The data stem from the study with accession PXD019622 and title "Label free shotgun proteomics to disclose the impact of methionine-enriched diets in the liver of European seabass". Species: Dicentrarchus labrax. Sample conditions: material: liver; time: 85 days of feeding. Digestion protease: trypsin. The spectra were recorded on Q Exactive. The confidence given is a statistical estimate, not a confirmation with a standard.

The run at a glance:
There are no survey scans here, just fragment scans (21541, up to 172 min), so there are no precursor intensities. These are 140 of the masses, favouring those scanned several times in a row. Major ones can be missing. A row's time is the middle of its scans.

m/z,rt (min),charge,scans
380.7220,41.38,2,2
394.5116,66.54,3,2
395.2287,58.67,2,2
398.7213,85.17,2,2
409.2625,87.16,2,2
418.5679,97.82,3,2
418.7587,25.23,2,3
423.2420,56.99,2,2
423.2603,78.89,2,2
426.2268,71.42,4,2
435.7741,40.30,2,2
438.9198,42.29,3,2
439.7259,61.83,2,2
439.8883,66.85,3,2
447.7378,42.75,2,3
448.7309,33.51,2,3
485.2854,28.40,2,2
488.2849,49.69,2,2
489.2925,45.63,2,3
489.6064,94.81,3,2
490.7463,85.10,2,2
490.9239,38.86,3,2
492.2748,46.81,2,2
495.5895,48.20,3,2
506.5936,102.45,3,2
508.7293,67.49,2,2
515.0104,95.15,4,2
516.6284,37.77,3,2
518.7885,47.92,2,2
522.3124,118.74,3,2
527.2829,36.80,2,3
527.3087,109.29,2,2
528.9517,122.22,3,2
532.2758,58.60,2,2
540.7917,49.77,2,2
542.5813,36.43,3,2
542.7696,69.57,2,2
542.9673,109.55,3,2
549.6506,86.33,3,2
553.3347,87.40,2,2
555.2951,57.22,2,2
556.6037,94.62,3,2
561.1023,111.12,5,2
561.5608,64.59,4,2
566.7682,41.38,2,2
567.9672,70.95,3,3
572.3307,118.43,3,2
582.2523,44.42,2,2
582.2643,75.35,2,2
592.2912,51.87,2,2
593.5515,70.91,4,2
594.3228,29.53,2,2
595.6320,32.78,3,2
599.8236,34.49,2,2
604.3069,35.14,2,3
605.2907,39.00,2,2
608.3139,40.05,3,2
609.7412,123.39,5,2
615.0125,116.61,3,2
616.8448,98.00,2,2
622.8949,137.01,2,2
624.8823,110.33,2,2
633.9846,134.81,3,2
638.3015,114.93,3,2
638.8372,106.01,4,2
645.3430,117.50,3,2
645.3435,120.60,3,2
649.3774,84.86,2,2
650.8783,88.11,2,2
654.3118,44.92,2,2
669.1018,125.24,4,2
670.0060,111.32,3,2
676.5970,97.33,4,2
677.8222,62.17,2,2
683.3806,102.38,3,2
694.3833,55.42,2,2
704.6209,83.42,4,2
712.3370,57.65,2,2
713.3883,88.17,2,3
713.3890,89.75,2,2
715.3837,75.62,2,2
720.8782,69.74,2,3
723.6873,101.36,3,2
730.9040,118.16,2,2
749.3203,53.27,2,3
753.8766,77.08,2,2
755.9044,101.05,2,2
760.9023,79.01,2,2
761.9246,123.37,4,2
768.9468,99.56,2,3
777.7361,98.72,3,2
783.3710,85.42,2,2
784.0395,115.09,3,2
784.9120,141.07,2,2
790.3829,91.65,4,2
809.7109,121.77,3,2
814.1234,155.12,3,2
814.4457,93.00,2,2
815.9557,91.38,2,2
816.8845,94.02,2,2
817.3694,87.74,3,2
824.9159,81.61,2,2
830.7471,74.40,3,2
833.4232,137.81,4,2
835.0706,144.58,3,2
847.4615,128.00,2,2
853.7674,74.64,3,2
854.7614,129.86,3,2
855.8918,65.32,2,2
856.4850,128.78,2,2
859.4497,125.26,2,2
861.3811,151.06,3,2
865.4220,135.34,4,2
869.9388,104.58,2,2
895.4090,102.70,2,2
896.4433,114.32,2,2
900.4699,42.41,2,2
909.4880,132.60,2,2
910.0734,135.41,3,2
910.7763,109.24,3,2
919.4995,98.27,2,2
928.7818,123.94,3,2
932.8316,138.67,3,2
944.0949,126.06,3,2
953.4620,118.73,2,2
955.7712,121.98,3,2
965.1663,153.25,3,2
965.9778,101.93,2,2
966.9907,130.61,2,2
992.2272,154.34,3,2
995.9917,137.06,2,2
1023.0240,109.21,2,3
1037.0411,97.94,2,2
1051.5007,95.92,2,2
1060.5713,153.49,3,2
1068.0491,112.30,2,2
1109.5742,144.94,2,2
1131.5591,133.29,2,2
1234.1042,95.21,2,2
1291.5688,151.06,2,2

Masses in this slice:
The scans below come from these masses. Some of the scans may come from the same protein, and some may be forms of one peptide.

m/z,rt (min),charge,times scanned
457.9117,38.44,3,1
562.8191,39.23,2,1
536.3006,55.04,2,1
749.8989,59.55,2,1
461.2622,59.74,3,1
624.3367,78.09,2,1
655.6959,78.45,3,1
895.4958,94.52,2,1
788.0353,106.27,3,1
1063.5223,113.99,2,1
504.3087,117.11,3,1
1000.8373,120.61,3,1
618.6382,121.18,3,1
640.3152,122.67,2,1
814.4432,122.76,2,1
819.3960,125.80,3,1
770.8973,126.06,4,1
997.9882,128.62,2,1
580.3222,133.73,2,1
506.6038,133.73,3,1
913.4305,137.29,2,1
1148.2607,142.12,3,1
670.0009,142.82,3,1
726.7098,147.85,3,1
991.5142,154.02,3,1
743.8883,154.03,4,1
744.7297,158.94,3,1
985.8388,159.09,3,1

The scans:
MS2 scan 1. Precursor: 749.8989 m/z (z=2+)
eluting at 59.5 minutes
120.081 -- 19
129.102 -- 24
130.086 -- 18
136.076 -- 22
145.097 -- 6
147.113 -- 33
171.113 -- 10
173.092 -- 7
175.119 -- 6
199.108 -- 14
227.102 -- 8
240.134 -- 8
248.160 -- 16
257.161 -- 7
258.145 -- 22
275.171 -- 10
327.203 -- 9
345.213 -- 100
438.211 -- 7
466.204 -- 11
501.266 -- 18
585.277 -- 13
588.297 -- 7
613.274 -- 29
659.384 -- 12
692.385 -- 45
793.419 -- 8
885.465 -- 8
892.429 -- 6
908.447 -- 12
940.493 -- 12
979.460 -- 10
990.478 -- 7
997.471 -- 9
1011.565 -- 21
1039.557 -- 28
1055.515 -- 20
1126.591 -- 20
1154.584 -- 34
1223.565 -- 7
Identified fragments: 147.11 = y1, 248.16 = y2, 345.21 = y3, 692.39 = y12++, 908.45 = b8, 1055.52 = b9, 1154.58 = b10, 129.10 = y1-H2O, 130.09 = y1-NH3, 327.20 = y3-H2O, 1126.59 = a10, 171.11 = int PT-CO, 199.11 = int PT, 120.08 = imm. F
Best match: DPVDRPVEFVPTK [confident]
Source protein: acetyl-CoA carboxylase (acaca, A0A8C4HG19)

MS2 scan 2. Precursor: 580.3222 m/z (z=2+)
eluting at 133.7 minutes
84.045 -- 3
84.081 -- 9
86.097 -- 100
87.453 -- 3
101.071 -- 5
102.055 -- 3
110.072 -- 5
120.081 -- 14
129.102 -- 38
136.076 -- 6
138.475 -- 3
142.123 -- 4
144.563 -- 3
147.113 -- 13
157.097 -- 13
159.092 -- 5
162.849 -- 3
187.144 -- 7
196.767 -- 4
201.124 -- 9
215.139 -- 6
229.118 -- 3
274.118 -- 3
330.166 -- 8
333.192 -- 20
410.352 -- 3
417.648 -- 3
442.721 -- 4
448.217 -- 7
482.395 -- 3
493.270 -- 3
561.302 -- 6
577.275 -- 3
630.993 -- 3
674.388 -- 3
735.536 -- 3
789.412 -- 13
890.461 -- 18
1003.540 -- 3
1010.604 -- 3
Identified fragments: 147.11 = y1, 333.19 = y2, 448.22 = y3, 561.30 = y4, 674.39 = y5, 789.41 = y6, 890.46 = y7, 1003.54 = y8, 157.10 = b2, 493.27 = y8-H2O++, 129.10 = a2, 187.14 = int IT-CO, 201.12 = int DI-CO, 215.14 = int IT, 229.12 = int DI, 330.17 = int ITD, 84.08 = imm. K-NH3, 86.10 = imm. L/I, 159.09 = imm. W
Best match: GVITDILDWK [confident]
Source protein: a variant or close relative of acetyl-CoA carboxylase (acaca, A0A8C4HG19)

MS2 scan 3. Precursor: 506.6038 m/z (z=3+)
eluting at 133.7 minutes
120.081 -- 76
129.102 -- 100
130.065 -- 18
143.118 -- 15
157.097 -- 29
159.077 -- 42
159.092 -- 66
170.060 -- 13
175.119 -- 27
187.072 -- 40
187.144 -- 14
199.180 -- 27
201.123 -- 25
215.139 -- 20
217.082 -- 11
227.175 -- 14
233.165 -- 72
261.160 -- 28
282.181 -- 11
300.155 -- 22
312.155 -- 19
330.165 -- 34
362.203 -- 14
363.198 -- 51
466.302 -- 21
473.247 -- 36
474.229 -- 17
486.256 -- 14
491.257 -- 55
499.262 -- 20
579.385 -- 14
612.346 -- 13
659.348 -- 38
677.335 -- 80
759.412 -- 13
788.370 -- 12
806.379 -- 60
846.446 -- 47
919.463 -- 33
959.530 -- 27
Identified fragments: 175.12 = y1, 363.20 = y3, 491.26 = y4, 677.34 = y5, 806.38 = y6, 919.46 = y7, 157.10 = b2, 486.26 = b5, 473.25 = y4-H2O, 474.23 = y4-NH3, 330.17 = y5-H2O++, 788.37 = y6-H2O, 129.10 = a2, 187.14 = int IT-CO, 199.18 = int IL-CO, 215.14 = int IT, 217.08 = int TD, 227.18 = int IL, 159.09 = imm. W
Best match: GVITDILEWQTSR [confident]
Source protein: acetyl-CoA carboxylase (acaca, A0A8C4HG19)

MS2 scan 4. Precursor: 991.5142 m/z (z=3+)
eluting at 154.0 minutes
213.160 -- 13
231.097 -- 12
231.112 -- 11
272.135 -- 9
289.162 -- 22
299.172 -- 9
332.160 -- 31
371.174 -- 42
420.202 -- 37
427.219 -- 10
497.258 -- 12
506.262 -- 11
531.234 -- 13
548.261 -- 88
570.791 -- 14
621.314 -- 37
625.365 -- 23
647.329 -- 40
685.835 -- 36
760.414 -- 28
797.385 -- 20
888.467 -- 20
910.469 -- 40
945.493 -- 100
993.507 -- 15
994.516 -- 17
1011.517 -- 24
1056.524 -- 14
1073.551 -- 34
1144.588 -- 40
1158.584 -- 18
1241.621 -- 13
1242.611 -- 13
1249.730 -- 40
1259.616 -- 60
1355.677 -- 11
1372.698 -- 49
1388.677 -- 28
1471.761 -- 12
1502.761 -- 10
Identified fragments: 289.16 = y2, 420.20 = y3, 548.26 = y4, 647.33 = y5, 760.41 = y6, 888.47 = y7, 945.49 = y8, 1073.55 = y9, 1144.59 = y10, 1372.70 = y12, 1471.76 = y13, 371.17 = b3, 797.39 = b7, 910.47 = b8, 1011.52 = b9, 1158.58 = b10, 1388.68 = b12, 272.14 = y2-NH3, 531.23 = y4-NH3, 1056.52 = y9-NH3, 1355.68 = y12-NH3, 993.51 = b9-H2O, 1241.62 = b11-H2O, 213.16 = int LV, 231.10 = int TE, 299.17 = int GQL, 427.22 = int LPSE, 994.52 = b9-H2O M+1
Best match: C[+57.0215]PLPSELLTFTELVLDAQGQLVQMNR [confident]
Source protein: acetyl-CoA carboxylase (acaca, A0A8C4HG19)

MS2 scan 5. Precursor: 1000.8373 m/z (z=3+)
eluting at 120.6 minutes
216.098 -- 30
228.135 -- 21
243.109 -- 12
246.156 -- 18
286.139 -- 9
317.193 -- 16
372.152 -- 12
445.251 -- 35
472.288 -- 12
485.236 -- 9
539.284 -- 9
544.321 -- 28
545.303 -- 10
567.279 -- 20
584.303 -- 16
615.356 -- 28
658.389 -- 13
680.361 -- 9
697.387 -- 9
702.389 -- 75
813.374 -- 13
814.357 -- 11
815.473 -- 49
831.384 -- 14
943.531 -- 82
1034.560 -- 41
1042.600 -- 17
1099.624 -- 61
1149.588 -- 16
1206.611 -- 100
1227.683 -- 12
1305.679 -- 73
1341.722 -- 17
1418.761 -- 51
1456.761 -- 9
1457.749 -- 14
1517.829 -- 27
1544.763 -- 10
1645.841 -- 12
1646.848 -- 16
Identified fragments: 246.16 = y2, 317.19 = y3, 445.25 = y4, 544.32 = y5, 615.36 = y6, 702.39 = y7, 815.47 = y8, 943.53 = y9, 1042.60 = y10, 1099.62 = y11, 1227.68 = y12, 1341.72 = y13, 1456.76 = y14, 216.10 = b2, 831.38 = b8, 1544.76 = b15, 813.37 = b8-H2O, 814.36 = b8-NH3, 228.14 = int VQ, 243.11 = int QN
Best match: SQNTSLEAIVQNATSDNQGVQLSAVQAAR [confident]
Source protein: Importin subunit alpha (A0A8P4G1M5)

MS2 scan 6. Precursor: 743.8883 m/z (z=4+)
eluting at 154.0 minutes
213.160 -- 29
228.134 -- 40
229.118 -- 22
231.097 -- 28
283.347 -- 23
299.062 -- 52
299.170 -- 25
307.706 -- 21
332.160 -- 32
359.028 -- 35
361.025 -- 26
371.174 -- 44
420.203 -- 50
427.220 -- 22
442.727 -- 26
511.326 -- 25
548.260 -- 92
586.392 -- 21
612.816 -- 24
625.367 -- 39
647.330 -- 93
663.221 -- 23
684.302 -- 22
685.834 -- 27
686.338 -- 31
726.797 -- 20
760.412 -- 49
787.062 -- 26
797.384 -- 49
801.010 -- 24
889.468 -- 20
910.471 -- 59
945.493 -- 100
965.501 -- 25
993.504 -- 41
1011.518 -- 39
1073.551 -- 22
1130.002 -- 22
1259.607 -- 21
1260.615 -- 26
Same neutral mass as scan 4, in a different charge state and at about the same time. Recurring here: that scan's b8, b9, y3, y4, y5, y6, y8 and y9.
Identified fragments: 420.20 = y3, 548.26 = y4, 647.33 = y5, 760.41 = y6, 945.49 = y8, 1073.55 = y9, 1259.61 = y11, 371.17 = b3, 684.30 = b6, 797.38 = b7, 910.47 = b8, 1011.52 = b9, 993.50 = b9-H2O, 213.16 = int LV, 228.13 = int VQ, 229.12 = int LD, 231.10 = int TE, 299.17 = int GQL, 427.22 = int LPSE, 1260.62 = y11 M+1
Best match: C[+57.0215]PLPSELLTFTELVLDAQGQLVQMNR [fairly confident]
Source protein: acetyl-CoA carboxylase (acaca, A0A8C4HG19)

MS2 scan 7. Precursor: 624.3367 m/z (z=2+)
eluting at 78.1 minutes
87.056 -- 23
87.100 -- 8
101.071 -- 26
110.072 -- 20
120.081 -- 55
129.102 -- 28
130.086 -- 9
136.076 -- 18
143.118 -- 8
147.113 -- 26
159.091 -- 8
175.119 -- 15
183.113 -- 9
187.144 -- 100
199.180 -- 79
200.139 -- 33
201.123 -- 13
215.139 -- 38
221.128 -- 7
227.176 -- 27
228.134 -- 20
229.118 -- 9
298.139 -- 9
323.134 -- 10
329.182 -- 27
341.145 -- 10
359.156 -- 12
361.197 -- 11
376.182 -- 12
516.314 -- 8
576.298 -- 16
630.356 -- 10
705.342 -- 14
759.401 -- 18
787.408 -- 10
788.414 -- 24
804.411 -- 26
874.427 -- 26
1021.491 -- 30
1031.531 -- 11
Identified fragments: 147.11 = y1, 516.31 = y5, 630.36 = y6, 759.40 = y7, 874.43 = y8, 1021.49 = y9, 227.18 = b2, 129.10 = y1-H2O, 130.09 = y1-NH3, 199.18 = a2, 87.06 = imm. N, 101.07 = imm. Q, 120.08 = imm. F
Best match: LLFDENGQALK [confident]
Source protein: Translation initiation factor IF-2, mitochondrial (mtif2, A0A8C4H8I5)

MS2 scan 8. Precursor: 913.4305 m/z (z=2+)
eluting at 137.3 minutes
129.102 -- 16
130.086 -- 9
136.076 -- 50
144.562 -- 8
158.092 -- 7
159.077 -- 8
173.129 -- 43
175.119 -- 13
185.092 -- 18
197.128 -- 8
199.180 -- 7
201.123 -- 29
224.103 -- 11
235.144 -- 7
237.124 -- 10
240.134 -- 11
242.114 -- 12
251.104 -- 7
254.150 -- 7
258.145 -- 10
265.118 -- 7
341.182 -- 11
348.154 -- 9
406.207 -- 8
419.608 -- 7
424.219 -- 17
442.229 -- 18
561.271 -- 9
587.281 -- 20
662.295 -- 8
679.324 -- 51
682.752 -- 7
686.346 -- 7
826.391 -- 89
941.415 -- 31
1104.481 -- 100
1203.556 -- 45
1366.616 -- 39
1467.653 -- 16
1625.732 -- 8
Identified fragments: 175.12 = y1, 679.32 = y5, 826.39 = y6, 941.42 = y7, 1104.48 = y8, 1203.56 = y9, 1366.62 = y10, 1467.65 = y11, 1625.73 = y13, 201.12 = b2, 258.15 = b3, 158.09 = y1-NH3, 662.30 = y5-NH3, 240.13 = b3-H2O, 341.18 = b4-H2O, 442.23 = b5-H2O, 173.13 = a2, 159.08 = int GT, 237.12 = int TY-CO, 265.12 = int TY, 136.08 = imm. Y
Best match: SLGTTYVYDFPEMFR [confident]
Source protein: acetyl-CoA carboxylase (acaca, A0A8C4HG19)

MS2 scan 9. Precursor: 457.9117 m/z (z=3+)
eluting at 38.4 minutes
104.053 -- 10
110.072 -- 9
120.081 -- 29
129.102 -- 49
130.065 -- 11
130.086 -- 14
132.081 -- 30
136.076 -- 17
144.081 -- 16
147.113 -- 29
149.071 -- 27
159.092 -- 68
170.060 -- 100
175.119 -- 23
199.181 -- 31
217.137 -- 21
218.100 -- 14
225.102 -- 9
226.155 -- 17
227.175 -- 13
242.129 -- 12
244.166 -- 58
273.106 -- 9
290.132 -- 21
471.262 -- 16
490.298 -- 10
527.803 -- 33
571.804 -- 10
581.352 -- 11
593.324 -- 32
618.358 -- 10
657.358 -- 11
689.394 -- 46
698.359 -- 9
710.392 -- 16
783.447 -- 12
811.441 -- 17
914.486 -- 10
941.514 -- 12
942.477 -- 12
Identified fragments: 147.11 = y1, 244.17 = y2, 657.36 = y6, 941.51 = y9, 471.26 = y9++, 527.80 = y10++, 593.32 = y11++, 129.10 = y1-H2O, 130.09 = y1-NH3, 226.16 = y2-H2O, 290.13 = a2, 104.05 = imm. M, 159.09 = imm. W
Best match: WMLAGRPSQTPK [confident]
Source protein: acetyl-CoA carboxylase (acaca, A0A8C4HG19)

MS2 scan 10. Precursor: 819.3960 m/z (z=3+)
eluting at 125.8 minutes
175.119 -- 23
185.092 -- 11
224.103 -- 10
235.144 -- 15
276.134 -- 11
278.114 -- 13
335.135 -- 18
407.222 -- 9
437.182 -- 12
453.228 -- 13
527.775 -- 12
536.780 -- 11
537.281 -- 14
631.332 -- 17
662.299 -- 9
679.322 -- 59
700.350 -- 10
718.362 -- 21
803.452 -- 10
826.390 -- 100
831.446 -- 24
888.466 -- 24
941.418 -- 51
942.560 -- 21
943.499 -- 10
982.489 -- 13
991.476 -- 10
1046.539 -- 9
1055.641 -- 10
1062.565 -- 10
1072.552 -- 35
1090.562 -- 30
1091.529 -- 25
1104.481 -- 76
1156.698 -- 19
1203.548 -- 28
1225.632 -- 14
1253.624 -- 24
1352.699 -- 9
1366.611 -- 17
Relative to scan 8, this peptide measures about 630.32 Da heavier. Recurring here: scan 8's y1, y5, y6, y7, y8, y9 and y10. Shifted by that mass: that scan's b2 to 831.45 (b7 here), b3 to 888.47 (b8 here).
Identified fragments: 175.12 = y1, 453.23 = y3, 679.32 = y5, 826.39 = y6, 941.42 = y7, 1104.48 = y8, 1203.55 = y9, 1366.61 = y10, 631.33 = b5, 718.36 = b6, 831.45 = b7, 888.47 = b8, 1090.56 = b10, 1253.62 = b11, 1352.70 = b12, 662.30 = y5-NH3, 700.35 = b6-H2O, 407.22 = b7-H2O++, 1072.55 = b10-H2O, 536.78 = b10-H2O++, 803.45 = a7, 1062.57 = a10, 1225.63 = a11, 276.13 = int FQ, 537.28 = b10-H2O++ M+1
Best match: RFQAQSLGTTYVYDFPEMFR [confident]
Source protein: acetyl-CoA carboxylase (acaca, A0A8C4HG19)
Probable second peptide in the scan: YNGFTINNDILLIK (2+), giving 278.11 = b2, 335.14 = b3, 942.56 = y8, 1055.64 = y9, 1156.70 = y10

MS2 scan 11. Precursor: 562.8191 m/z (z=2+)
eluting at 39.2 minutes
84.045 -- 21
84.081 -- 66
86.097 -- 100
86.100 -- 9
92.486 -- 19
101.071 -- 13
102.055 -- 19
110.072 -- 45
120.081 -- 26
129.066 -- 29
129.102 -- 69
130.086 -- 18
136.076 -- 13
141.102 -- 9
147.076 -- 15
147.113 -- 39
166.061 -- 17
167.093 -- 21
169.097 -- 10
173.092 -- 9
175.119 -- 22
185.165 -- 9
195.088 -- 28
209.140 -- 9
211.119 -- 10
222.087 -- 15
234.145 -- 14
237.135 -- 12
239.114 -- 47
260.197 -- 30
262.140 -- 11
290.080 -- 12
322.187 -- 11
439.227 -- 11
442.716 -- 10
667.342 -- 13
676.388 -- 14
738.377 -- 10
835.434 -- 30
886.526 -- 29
Identified fragments: 147.11 = y1, 262.14 = y2, 676.39 = y6, 886.53 = y8, 239.11 = b2, 129.10 = y1-H2O, 130.09 = y1-NH3, 211.12 = a2, 84.08 = imm. K-NH3, 86.10 = imm. L/I, 110.07 = imm. H
Best match: THPISLTLDK [fairly confident]
Source protein: Bridge-like lipid transfer protein family member 3B (bltp3b, A0A8C4IVL5)

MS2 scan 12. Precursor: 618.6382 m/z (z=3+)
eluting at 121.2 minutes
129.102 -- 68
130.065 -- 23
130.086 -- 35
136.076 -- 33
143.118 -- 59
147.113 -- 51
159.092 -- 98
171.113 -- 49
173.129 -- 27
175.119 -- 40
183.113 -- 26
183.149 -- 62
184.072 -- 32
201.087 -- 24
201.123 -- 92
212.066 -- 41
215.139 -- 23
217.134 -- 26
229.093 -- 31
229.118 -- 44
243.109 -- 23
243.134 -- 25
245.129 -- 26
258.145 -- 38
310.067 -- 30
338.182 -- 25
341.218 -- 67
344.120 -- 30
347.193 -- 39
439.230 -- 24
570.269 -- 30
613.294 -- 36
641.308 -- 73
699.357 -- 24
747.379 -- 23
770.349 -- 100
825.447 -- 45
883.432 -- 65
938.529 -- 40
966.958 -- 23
Identified fragments: 147.11 = y1, 347.19 = y3, 825.45 = y7, 938.53 = y8, 699.36 = y12++, 229.09 = b2, 344.12 = b3, 129.10 = y1-H2O, 130.09 = y1-NH3, 258.15 = y2-H2O, 747.38 = y13-NH3++, 212.07 = b2-NH3, 159.09 = imm. W
Best match: NNDIDTGWLDHLIAEK [fairly confident]
Source protein: a variant or close relative of acetyl-CoA carboxylase (acaca, A0A8C4HG19)

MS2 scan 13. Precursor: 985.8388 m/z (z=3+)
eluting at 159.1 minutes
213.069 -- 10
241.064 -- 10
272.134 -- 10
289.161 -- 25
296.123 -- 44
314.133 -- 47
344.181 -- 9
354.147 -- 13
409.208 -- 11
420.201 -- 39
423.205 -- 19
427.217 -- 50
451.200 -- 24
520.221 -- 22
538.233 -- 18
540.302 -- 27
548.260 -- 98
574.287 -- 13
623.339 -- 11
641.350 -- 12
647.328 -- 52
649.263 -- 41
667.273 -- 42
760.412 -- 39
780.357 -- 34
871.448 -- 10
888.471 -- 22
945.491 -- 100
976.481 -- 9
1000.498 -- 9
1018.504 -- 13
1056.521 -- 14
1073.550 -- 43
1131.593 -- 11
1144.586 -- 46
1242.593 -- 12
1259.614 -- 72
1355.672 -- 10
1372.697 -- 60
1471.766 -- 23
Compared with scan 4, the neutral mass is about 17.03 Da lighter. The peaks in common include scan 4's y5, y6, y7, y8, y9, y10, y12 and y13. Shifted by that mass: scan 4's b3 to 354.15, b7 to 780.36.
Identified fragments: 289.16 = y2, 420.20 = y3, 548.26 = y4, 647.33 = y5, 760.41 = y6, 888.47 = y7, 945.49 = y8, 1073.55 = y9, 1144.59 = y10, 1259.61 = y11, 1372.70 = y12, 1471.77 = y13, 241.06 = b2, 354.15 = b3, 451.20 = b4, 538.23 = b5, 667.27 = b6, 780.36 = b7, 1242.59 = b11, 272.13 = y2-NH3, 871.45 = y7-NH3, 1056.52 = y9-NH3, 1355.67 = y12-NH3, 520.22 = b5-H2O, 649.26 = b6-H2O, 976.48 = b9-H2O, 213.07 = a2, 423.21 = a4, 296.12 = int PSE-H2O, 314.13 = int PSE, 344.18 = int TEL, 427.22 = int LPSE, 540.30 = int PSELL, 641.35 = int PSELLT
Best match: C[+39.9949]PLPSELLTFTELVLDAQGQLVQMNR [leaning]
Source protein: acetyl-CoA carboxylase (acaca, A0A8C4HG19), if the peptide is right

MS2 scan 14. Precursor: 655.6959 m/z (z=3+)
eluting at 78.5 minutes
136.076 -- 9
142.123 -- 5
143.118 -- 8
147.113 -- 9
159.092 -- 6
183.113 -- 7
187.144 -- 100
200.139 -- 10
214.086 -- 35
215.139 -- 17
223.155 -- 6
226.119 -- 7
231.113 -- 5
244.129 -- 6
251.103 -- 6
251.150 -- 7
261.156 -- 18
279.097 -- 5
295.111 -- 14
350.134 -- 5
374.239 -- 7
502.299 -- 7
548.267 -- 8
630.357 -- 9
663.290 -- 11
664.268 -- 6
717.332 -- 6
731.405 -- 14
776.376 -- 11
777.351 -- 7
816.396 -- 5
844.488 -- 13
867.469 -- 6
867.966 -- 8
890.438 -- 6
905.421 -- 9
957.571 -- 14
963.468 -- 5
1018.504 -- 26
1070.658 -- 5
Identified fragments: 147.11 = y1, 261.16 = y2, 374.24 = y3, 502.30 = y5, 630.36 = y7, 731.41 = y8, 844.49 = y9, 957.57 = y10, 1070.66 = y11, 215.14 = b2, 244.13 = y2-NH3, 867.47 = y17-NH3++, 187.14 = a2, 223.16 = int HI-CO, 251.15 = int HI, 867.97 = y17-NH3++ M+1
Best match: TIQVDNSHIILTGAGALNK [confident]
Source protein: acetyl-CoA carboxylase (acaca, A0A8C4HG19)

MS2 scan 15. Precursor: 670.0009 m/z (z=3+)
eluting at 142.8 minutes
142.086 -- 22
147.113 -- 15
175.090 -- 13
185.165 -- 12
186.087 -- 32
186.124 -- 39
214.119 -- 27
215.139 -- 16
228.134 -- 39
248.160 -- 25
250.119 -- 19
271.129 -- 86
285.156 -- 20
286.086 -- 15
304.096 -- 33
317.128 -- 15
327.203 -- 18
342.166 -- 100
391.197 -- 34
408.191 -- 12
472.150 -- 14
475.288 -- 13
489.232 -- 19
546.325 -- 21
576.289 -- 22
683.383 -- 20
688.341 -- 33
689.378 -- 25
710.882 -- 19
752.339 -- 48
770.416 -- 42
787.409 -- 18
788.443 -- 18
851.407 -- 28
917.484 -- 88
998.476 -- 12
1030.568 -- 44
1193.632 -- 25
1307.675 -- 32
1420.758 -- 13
Identified fragments: 147.11 = y1, 248.16 = y2, 475.29 = y4, 546.33 = y5, 683.38 = y6, 770.42 = y7, 917.48 = y8, 1030.57 = y9, 1193.63 = y10, 1307.68 = y11, 1420.76 = y12, 710.88 = y12++, 304.10 = b3, 286.09 = b3-H2O, 472.15 = b5-NH3, 285.16 = int ANV, 317.13 = int MAN, 327.20 = int NVL, 391.20 = int LNY
Best match: GDMANVLNYIFSHAQVTK [confident]
Source protein: acetyl-CoA carboxylase (acaca, A0A8C4HG19)

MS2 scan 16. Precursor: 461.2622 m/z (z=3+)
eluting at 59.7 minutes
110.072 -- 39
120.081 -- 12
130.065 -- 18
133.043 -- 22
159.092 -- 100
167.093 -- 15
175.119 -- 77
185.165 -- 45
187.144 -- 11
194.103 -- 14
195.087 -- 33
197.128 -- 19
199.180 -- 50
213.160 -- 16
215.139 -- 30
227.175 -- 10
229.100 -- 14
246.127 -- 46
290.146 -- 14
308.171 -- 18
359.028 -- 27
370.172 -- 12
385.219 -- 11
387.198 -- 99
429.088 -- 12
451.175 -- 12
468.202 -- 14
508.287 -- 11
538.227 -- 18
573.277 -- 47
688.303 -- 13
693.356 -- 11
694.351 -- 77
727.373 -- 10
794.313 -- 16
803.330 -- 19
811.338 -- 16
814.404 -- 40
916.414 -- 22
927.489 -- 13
Identified fragments: 385.22 = y3, 727.37 = y6, 814.40 = y7, 927.49 = y8, 215.14 = a2, 110.07 = imm. H
Best match: EIIVISNDITHK [fairly confident]
Source protein: acetyl-CoA carboxylase (acaca, A0A8C4HG19)
Probable second peptide in the scan: C[+57.0215]LGHLDDWPDR (3+), giving 175.12 = y1, 290.15 = y2, 387.20 = y3, 468.20 = b4, 573.28 = y4, 688.30 = y5, 803.33 = y6, 811.34 = b7, 916.41 = y7

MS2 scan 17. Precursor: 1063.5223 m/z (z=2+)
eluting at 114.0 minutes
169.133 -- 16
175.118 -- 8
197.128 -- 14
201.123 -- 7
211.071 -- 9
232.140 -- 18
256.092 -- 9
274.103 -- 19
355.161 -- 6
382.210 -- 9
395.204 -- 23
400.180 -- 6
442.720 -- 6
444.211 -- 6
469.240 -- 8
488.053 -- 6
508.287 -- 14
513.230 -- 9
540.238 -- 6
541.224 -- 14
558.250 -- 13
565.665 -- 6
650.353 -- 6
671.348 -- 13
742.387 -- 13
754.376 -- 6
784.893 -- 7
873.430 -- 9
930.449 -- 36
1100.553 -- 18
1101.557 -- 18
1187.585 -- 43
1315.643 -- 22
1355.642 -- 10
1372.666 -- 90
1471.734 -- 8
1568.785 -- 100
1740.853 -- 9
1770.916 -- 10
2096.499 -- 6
Identified fragments: 175.12 = y1, 232.14 = y2, 395.20 = y3, 508.29 = y4, 671.35 = y5, 742.39 = y6, 873.43 = y7, 930.45 = y8, 1100.55 = y10, 1187.59 = y11, 1315.64 = y12, 1372.67 = y13, 1471.73 = y14, 1568.79 = y15, 784.89 = y15++, 274.10 = b3, 444.21 = b5, 558.25 = b6, 754.38 = b8, 1355.64 = y13-NH3, 256.09 = b3-H2O, 540.24 = b6-H2O, 541.22 = b6-NH3, 169.13 = int PV-CO, 197.13 = int PV, 382.21 = int LGNP, 400.18 = int DLGN, 469.24 = int PVGQS, 1101.56 = y10 M+1
Best match: ASDLGNPVGQSGLGMAYLYGR [confident]
Source protein: Protein sel-1 homolog 1 (sel1l, A0A8P4G4M3)

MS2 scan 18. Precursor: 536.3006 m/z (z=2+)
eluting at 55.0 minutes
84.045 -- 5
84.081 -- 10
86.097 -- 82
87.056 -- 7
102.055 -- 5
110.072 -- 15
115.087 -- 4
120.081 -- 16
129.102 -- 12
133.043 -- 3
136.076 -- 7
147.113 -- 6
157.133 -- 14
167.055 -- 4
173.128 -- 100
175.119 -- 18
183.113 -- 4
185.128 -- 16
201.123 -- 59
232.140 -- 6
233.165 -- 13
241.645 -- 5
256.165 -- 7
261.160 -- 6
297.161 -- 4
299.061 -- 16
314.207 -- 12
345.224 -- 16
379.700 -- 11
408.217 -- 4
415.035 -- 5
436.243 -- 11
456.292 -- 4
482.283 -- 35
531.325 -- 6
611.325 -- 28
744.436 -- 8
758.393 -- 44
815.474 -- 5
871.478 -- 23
Identified fragments: 175.12 = y1, 345.22 = y3, 482.28 = y4, 241.65 = y4++, 611.33 = y5, 758.39 = y6, 379.70 = y6++, 871.48 = y7, 436.24 = y7++, 201.12 = b2, 314.21 = b3, 297.16 = y5-H2O++, 183.11 = b2-H2O, 173.13 = a2, 233.17 = int LF-CO, 261.16 = int LF, 84.05 = imm. E-H2O, 86.10 = imm. L/I, 102.06 = imm. E, 110.07 = imm. H, 120.08 = imm. F
Best match: SLLFEHGIR [confident]
Source protein: acetyl-CoA carboxylase (acaca, A0A8C4HG19)

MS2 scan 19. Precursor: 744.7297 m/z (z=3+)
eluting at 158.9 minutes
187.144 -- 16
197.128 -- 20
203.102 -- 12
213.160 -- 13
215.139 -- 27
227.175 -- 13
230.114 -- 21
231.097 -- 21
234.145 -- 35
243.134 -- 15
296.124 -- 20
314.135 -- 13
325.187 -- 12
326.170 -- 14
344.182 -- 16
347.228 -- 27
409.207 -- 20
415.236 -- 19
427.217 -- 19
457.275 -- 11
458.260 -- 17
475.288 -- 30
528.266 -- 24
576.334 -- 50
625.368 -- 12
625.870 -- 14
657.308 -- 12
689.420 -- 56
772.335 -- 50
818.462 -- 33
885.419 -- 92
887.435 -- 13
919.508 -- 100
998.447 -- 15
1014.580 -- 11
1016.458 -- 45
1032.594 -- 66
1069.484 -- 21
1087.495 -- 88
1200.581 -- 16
Identified fragments: 234.15 = y2, 347.23 = y3, 475.29 = y4, 576.33 = y5, 689.42 = y6, 818.46 = y7, 919.51 = y8, 1032.59 = y9, 314.14 = b3, 427.22 = b4, 528.27 = b5, 772.34 = b7, 885.42 = b8, 1016.46 = b9, 1087.50 = b10, 1200.58 = b11, 457.28 = y4-H2O, 458.26 = y4-NH3, 1014.58 = y9-H2O, 296.12 = b3-H2O, 409.21 = b4-H2O, 998.45 = b9-H2O, 1069.48 = b10-H2O, 187.14 = int TL-CO, 197.13 = int TL-H2O, 203.10 = int TE-CO, 215.14 = int TL, 227.18 = int IL, 230.11 = int TQ, 231.10 = int TE, 243.13 = int EL, 326.17 = int LTE-H2O, 344.18 = int LTE, 657.31 = int PTLTDE
Best match: DPTLTDELMAILTELTQLSK [confident]
Source protein: acetyl-CoA carboxylase (acaca, A0A8C4HG19)

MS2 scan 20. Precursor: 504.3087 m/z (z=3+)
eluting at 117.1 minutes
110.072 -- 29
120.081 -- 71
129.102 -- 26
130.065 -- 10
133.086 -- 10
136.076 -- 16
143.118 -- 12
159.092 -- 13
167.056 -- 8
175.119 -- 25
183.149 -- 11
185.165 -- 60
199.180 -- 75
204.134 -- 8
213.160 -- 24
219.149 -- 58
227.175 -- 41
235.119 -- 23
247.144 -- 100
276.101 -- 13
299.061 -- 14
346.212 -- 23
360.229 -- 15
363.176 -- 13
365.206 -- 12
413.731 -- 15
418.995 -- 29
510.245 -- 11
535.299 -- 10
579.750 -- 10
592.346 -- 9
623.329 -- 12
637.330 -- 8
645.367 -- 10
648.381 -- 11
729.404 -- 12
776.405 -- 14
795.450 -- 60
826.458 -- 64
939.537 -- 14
Identified fragments: 204.13 = y2, 592.35 = y5, 729.40 = y6, 365.21 = y6++, 826.46 = y7, 413.73 = y7++, 939.54 = y8, 227.18 = b2, 129.10 = y1-H2O, 199.18 = a2, 346.21 = int VFV, 360.23 = int LVF, 363.18 = int PHQ, 510.25 = int PHQF, 623.33 = int PHQFI, 110.07 = imm. H, 120.08 = imm. F
Best match: ILVFVIPHQFIGK [confident]
Source protein: Glycerol-3-phosphate dehydrogenase [NAD(+)] (A0A8C4IU65)

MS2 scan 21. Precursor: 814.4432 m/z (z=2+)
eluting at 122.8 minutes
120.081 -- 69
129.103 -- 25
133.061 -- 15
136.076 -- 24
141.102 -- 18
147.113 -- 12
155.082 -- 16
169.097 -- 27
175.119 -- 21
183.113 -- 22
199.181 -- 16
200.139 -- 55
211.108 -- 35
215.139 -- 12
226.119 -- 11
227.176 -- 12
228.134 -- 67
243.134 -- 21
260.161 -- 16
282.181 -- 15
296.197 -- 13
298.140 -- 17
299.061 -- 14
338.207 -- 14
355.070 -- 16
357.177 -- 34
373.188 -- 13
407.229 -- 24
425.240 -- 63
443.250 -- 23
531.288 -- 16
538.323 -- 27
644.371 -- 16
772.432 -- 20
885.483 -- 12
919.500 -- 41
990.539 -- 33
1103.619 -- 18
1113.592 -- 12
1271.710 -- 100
Identified fragments: 175.12 = y1, 531.29 = y4, 644.37 = y5, 772.43 = y6, 919.50 = y7, 990.54 = y8, 1103.62 = y9, 1271.71 = y11, 228.13 = b2, 357.18 = b3, 211.11 = b2-NH3, 200.14 = a2, 141.10 = int PA-CO, 169.10 = int PA, 215.14 = int LE-CO, 243.13 = int LE, 282.18 = int PAL, 298.14 = int EPA, 120.08 = imm. F
Best match: NLEPALAFQLELNR [confident]
Source protein: a variant or close relative of acetyl-CoA carboxylase (acaca, A0A8C4HG19)

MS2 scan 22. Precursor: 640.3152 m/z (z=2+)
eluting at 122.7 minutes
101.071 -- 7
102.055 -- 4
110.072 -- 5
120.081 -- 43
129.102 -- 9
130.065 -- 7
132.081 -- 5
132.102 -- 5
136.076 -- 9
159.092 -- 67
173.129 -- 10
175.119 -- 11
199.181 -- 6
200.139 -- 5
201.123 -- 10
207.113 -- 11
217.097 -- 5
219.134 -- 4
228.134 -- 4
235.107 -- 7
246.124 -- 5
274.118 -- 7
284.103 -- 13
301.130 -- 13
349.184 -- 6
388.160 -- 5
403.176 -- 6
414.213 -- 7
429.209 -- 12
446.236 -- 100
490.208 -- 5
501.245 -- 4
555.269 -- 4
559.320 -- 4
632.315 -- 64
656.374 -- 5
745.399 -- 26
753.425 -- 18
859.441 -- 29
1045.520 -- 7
Identified fragments: 175.12 = y1, 349.18 = y3, 446.24 = y4, 632.32 = y5, 745.40 = y6, 859.44 = y7, 1045.52 = y8, 235.11 = b2, 429.21 = y4-NH3, 217.10 = b2-H2O, 403.18 = b3-H2O, 207.11 = a2, 200.14 = int NL-CO, 228.13 = int NL, 246.12 = int SW-CO, 274.12 = int SW, 301.13 = int WN, 388.16 = int SWN, 414.21 = int WNL, 501.25 = int SWNL, 120.08 = imm. F, 159.09 = imm. W
Best match: FSWNLWPSSR [confident]
Source protein: Protein transport protein SEC23 (sec23b, A0A8C4IDX6)

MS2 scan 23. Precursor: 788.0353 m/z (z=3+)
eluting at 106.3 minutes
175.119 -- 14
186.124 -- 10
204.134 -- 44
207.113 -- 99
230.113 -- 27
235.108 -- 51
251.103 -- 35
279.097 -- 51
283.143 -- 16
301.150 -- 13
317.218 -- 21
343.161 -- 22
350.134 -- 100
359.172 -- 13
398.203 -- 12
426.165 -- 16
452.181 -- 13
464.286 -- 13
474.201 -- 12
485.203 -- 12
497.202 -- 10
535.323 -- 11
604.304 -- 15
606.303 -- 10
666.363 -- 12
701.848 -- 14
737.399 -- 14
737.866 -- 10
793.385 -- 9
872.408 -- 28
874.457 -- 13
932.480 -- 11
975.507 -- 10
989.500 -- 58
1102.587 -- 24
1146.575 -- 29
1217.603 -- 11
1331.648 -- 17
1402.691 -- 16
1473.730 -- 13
Identified fragments: 204.13 = y2, 317.22 = y3, 464.29 = y4, 535.32 = y5, 666.36 = y6, 737.40 = y7, 874.46 = y8, 975.51 = y9, 1146.58 = y11, 1217.60 = y12, 1331.65 = y13, 1402.69 = y14, 701.85 = y14++, 1473.73 = y15, 235.11 = b2, 350.13 = b3, 186.12 = y2-H2O, 207.11 = a2, 230.11 = int TQ, 251.10 = int YD-CO, 279.10 = int YD, 301.15 = int TQA, 426.17 = int DYF
Best match: AYDYFTQAANAGNTHAMAFLGK [confident]
Source protein: Protein sel-1 homolog 1 (sel1l, A0A8P4G4M3)

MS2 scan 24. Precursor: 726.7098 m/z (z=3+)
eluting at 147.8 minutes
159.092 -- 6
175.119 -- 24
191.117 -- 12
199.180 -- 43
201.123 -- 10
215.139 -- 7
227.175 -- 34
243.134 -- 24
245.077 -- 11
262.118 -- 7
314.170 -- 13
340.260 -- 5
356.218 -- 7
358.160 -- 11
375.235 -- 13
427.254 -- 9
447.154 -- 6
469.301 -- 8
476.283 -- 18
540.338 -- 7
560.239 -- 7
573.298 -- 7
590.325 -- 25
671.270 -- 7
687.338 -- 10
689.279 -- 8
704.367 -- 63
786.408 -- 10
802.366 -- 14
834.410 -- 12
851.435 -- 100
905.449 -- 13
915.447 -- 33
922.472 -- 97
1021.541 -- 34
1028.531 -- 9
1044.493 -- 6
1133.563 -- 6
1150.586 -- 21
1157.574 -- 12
Identified fragments: 175.12 = y1, 375.24 = y3, 476.28 = y4, 590.33 = y5, 704.37 = y6, 851.44 = y7, 922.47 = y8, 1021.54 = y9, 1150.59 = y10, 227.18 = b2, 340.26 = b3, 469.30 = b4, 540.34 = b5, 786.41 = b7, 915.45 = b8, 1028.53 = b9, 1157.57 = b10, 573.30 = y5-NH3, 687.34 = y6-NH3, 834.41 = y7-NH3, 905.45 = y8-NH3, 1133.56 = y10-NH3, 199.18 = a2, 201.12 = int TV, 215.14 = int LE-CO, 243.13 = int LE, 245.08 = int DE, 262.12 = int FN, 314.17 = int LEA, 356.22 = int LLE, 358.16 = int DEL, 427.25 = int LLEA, 447.15 = int EAMD
Best match: LLLEAMDELEVAFNNTTVR [confident]
Source protein: acetyl-CoA carboxylase (acaca, A0A8C4HG19)

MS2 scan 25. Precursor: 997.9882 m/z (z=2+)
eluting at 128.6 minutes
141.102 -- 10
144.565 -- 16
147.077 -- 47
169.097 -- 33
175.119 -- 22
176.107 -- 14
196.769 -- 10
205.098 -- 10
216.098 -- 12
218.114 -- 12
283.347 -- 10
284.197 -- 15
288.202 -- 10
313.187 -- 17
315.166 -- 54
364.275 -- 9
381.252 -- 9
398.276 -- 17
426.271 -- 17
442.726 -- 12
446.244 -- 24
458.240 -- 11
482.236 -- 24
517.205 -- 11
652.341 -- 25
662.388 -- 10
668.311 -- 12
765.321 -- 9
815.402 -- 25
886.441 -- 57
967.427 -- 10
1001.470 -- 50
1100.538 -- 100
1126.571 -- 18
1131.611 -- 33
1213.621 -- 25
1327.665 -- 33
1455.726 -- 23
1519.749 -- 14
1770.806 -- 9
Identified fragments: 175.12 = y1, 482.24 = y4, 652.34 = y6, 815.40 = y7, 886.44 = y8, 1001.47 = y9, 1100.54 = y10, 1213.62 = y11, 1327.67 = y12, 1455.73 = y13, 765.32 = b7-NH3, 205.10 = int GF, 315.17 = int GIGS
Best match: FTSGFQNIVDAYGIGSYR [confident]
Source protein: V-type proton ATPase subunit a (atp6v0a1a, A0A8C4NTL9)

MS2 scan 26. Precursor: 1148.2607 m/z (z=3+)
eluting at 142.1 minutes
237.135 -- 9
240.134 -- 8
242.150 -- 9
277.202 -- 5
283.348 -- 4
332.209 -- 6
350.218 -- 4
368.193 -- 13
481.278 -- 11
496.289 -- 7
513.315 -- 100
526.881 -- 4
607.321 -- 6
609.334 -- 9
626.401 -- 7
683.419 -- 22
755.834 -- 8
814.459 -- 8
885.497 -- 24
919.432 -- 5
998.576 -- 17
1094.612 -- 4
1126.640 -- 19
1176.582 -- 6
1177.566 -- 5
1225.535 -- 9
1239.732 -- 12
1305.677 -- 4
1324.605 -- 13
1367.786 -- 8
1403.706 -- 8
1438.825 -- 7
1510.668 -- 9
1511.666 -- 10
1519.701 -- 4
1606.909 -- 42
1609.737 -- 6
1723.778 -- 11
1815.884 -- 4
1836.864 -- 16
Identified fragments: 513.32 = y4, 626.40 = y5, 683.42 = y6, 814.46 = y7, 885.50 = y8, 998.58 = y9, 1126.64 = y10, 1239.73 = y11, 1367.79 = y12, 1438.83 = y13, 1606.91 = y15, 242.15 = b2, 607.32 = b5, 1225.54 = b10, 1324.61 = b11, 1510.67 = b13, 755.83 = b13++, 1609.74 = b14, 1723.78 = b15, 1836.86 = b16, 496.29 = y4-NH3, 240.13 = int PAA, 368.19 = int PAAQ, 481.28 = int PAAQL, 609.33 = int PAAQLQ, 1511.67 = b13 M+1
Best match: LQVEHPC[+57.0215]TEMVADVNLPAAQLQIAMGIPLQR [confident]
Source protein: acetyl-CoA carboxylase (acaca, A0A8C4HG19)

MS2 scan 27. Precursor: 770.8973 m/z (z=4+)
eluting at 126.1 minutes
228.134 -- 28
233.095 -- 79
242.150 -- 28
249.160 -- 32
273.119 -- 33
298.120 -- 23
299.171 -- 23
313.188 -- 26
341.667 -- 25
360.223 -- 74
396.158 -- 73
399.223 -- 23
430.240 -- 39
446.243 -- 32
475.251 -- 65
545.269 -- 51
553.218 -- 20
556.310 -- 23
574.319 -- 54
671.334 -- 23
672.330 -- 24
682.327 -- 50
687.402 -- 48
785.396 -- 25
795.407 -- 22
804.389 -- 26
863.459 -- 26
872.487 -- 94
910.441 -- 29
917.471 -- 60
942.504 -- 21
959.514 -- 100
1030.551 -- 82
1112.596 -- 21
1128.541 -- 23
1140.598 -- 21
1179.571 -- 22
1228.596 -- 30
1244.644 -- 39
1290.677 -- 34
Identified fragments: 430.24 = y4, 545.27 = y5, 682.33 = y6, 341.67 = y6++, 795.41 = y7, 910.44 = y8, 1128.54 = y10, 804.39 = b6, 917.47 = b7, 1290.68 = b10, 863.46 = b14++, 299.17 = int QVA, 446.24 = int AVQF
Best match: EREEFLLPIYHQVAVQFADLHDTPGR [fairly confident]
Source protein: acetyl-CoA carboxylase (acaca, A0A8C4HG19)

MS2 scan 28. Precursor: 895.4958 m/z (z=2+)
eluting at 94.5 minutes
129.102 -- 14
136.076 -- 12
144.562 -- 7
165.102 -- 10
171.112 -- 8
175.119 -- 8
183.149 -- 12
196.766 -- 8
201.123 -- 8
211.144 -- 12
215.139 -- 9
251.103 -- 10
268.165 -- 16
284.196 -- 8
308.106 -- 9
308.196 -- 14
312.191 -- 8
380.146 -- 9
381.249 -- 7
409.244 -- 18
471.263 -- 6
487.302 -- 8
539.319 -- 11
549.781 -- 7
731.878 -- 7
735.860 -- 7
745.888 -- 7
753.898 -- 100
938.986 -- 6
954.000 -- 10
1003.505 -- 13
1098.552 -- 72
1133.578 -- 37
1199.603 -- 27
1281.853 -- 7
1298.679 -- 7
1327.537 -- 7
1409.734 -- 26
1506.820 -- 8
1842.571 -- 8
Identified fragments: 175.12 = y1, 487.30 = y4, 1098.55 = y9, 549.78 = y9++, 1199.60 = y10, 1409.73 = y12, 753.90 = y13++, 171.11 = b2, 284.20 = b3, 381.25 = b4, 183.15 = int LP-CO, 211.14 = int LP, 215.14 = int LT, 268.17 = int GLP, 308.20 = int LPP, 312.19 = int PLT, 409.24 = int PPLT
Best match: LGLPPLTPEQQEALQR [fairly confident]
Source protein: Poly(U) binding splicing factor 60 (A0A8C4ETI3)

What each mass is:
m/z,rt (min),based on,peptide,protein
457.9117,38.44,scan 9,WMLAGRPSQTPK,acaca
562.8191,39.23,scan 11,THPISLTLDK,bltp3b
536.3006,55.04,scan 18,SLLFEHGIR,acaca
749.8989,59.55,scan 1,DPVDRPVEFVPTK,acaca
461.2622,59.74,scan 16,EIIVISNDITHK,acaca
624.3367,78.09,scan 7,LLFDENGQALK,mtif2
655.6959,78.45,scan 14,TIQVDNSHIILTGAGALNK,acaca
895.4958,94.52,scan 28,LGLPPLTPEQQEALQR,Poly(U) binding splicing factor 60 (A0A8C4ETI3)
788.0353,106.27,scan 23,AYDYFTQAANAGNTHAMAFLGK,sel1l
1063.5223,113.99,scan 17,ASDLGNPVGQSGLGMAYLYGR,sel1l
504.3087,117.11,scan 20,ILVFVIPHQFIGK,Glycerol-3-phosphate dehydrogenase [NAD(+)] (A0A8C4IU65)
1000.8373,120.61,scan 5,SQNTSLEAIVQNATSDNQGVQLSAVQAAR,Importin subunit alpha (A0A8P4G1M5)
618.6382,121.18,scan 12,NNDIDTGWLDHLIAEK,a variant or close relative of acaca
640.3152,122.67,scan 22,FSWNLWPSSR,sec23b
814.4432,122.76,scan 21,NLEPALAFQLELNR,a variant or close relative of acaca
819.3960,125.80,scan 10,RFQAQSLGTTYVYDFPEMFR,acaca
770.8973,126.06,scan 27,EREEFLLPIYHQVAVQFADLHDTPGR,acaca
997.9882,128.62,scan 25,FTSGFQNIVDAYGIGSYR,atp6v0a1a
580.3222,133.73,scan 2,GVITDILDWK,a variant or close relative of acaca
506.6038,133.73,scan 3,GVITDILEWQTSR,acaca
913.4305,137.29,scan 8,SLGTTYVYDFPEMFR,acaca
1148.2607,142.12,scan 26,LQVEHPC[+57.0215]TEMVADVNLPAAQLQIAMGIPLQR,acaca
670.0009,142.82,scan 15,GDMANVLNYIFSHAQVTK,acaca
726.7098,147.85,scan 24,LLLEAMDELEVAFNNTTVR,acaca
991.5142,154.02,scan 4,C[+57.0215]PLPSELLTFTELVLDAQGQLVQMNR,acaca
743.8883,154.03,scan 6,C[+57.0215]PLPSELLTFTELVLDAQGQLVQMNR,acaca
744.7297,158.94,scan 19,DPTLTDELMAILTELTQLSK,acaca
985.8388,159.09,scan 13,C[+39.9949]PLPSELLTFTELVLDAQGQLVQMNR (uncertain),"acaca, if the peptide is right"

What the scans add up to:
- Scans 1, 2, 3, 4, 6, 8, 9, 10, 12, 14, 15, 16, 18, 19, 21, 24, 26 and 27: 17 peptides of acetyl-CoA carboxylase (acaca, A0A8C4HG19) or of its close relatives. Scan 13 may belong here too.
- Scans 17 and 23: 2 peptides of Protein sel-1 homolog 1 (sel1l, A0A8P4G4M3). These scans cover residues 391-412 and 435-455 of its 814 residues.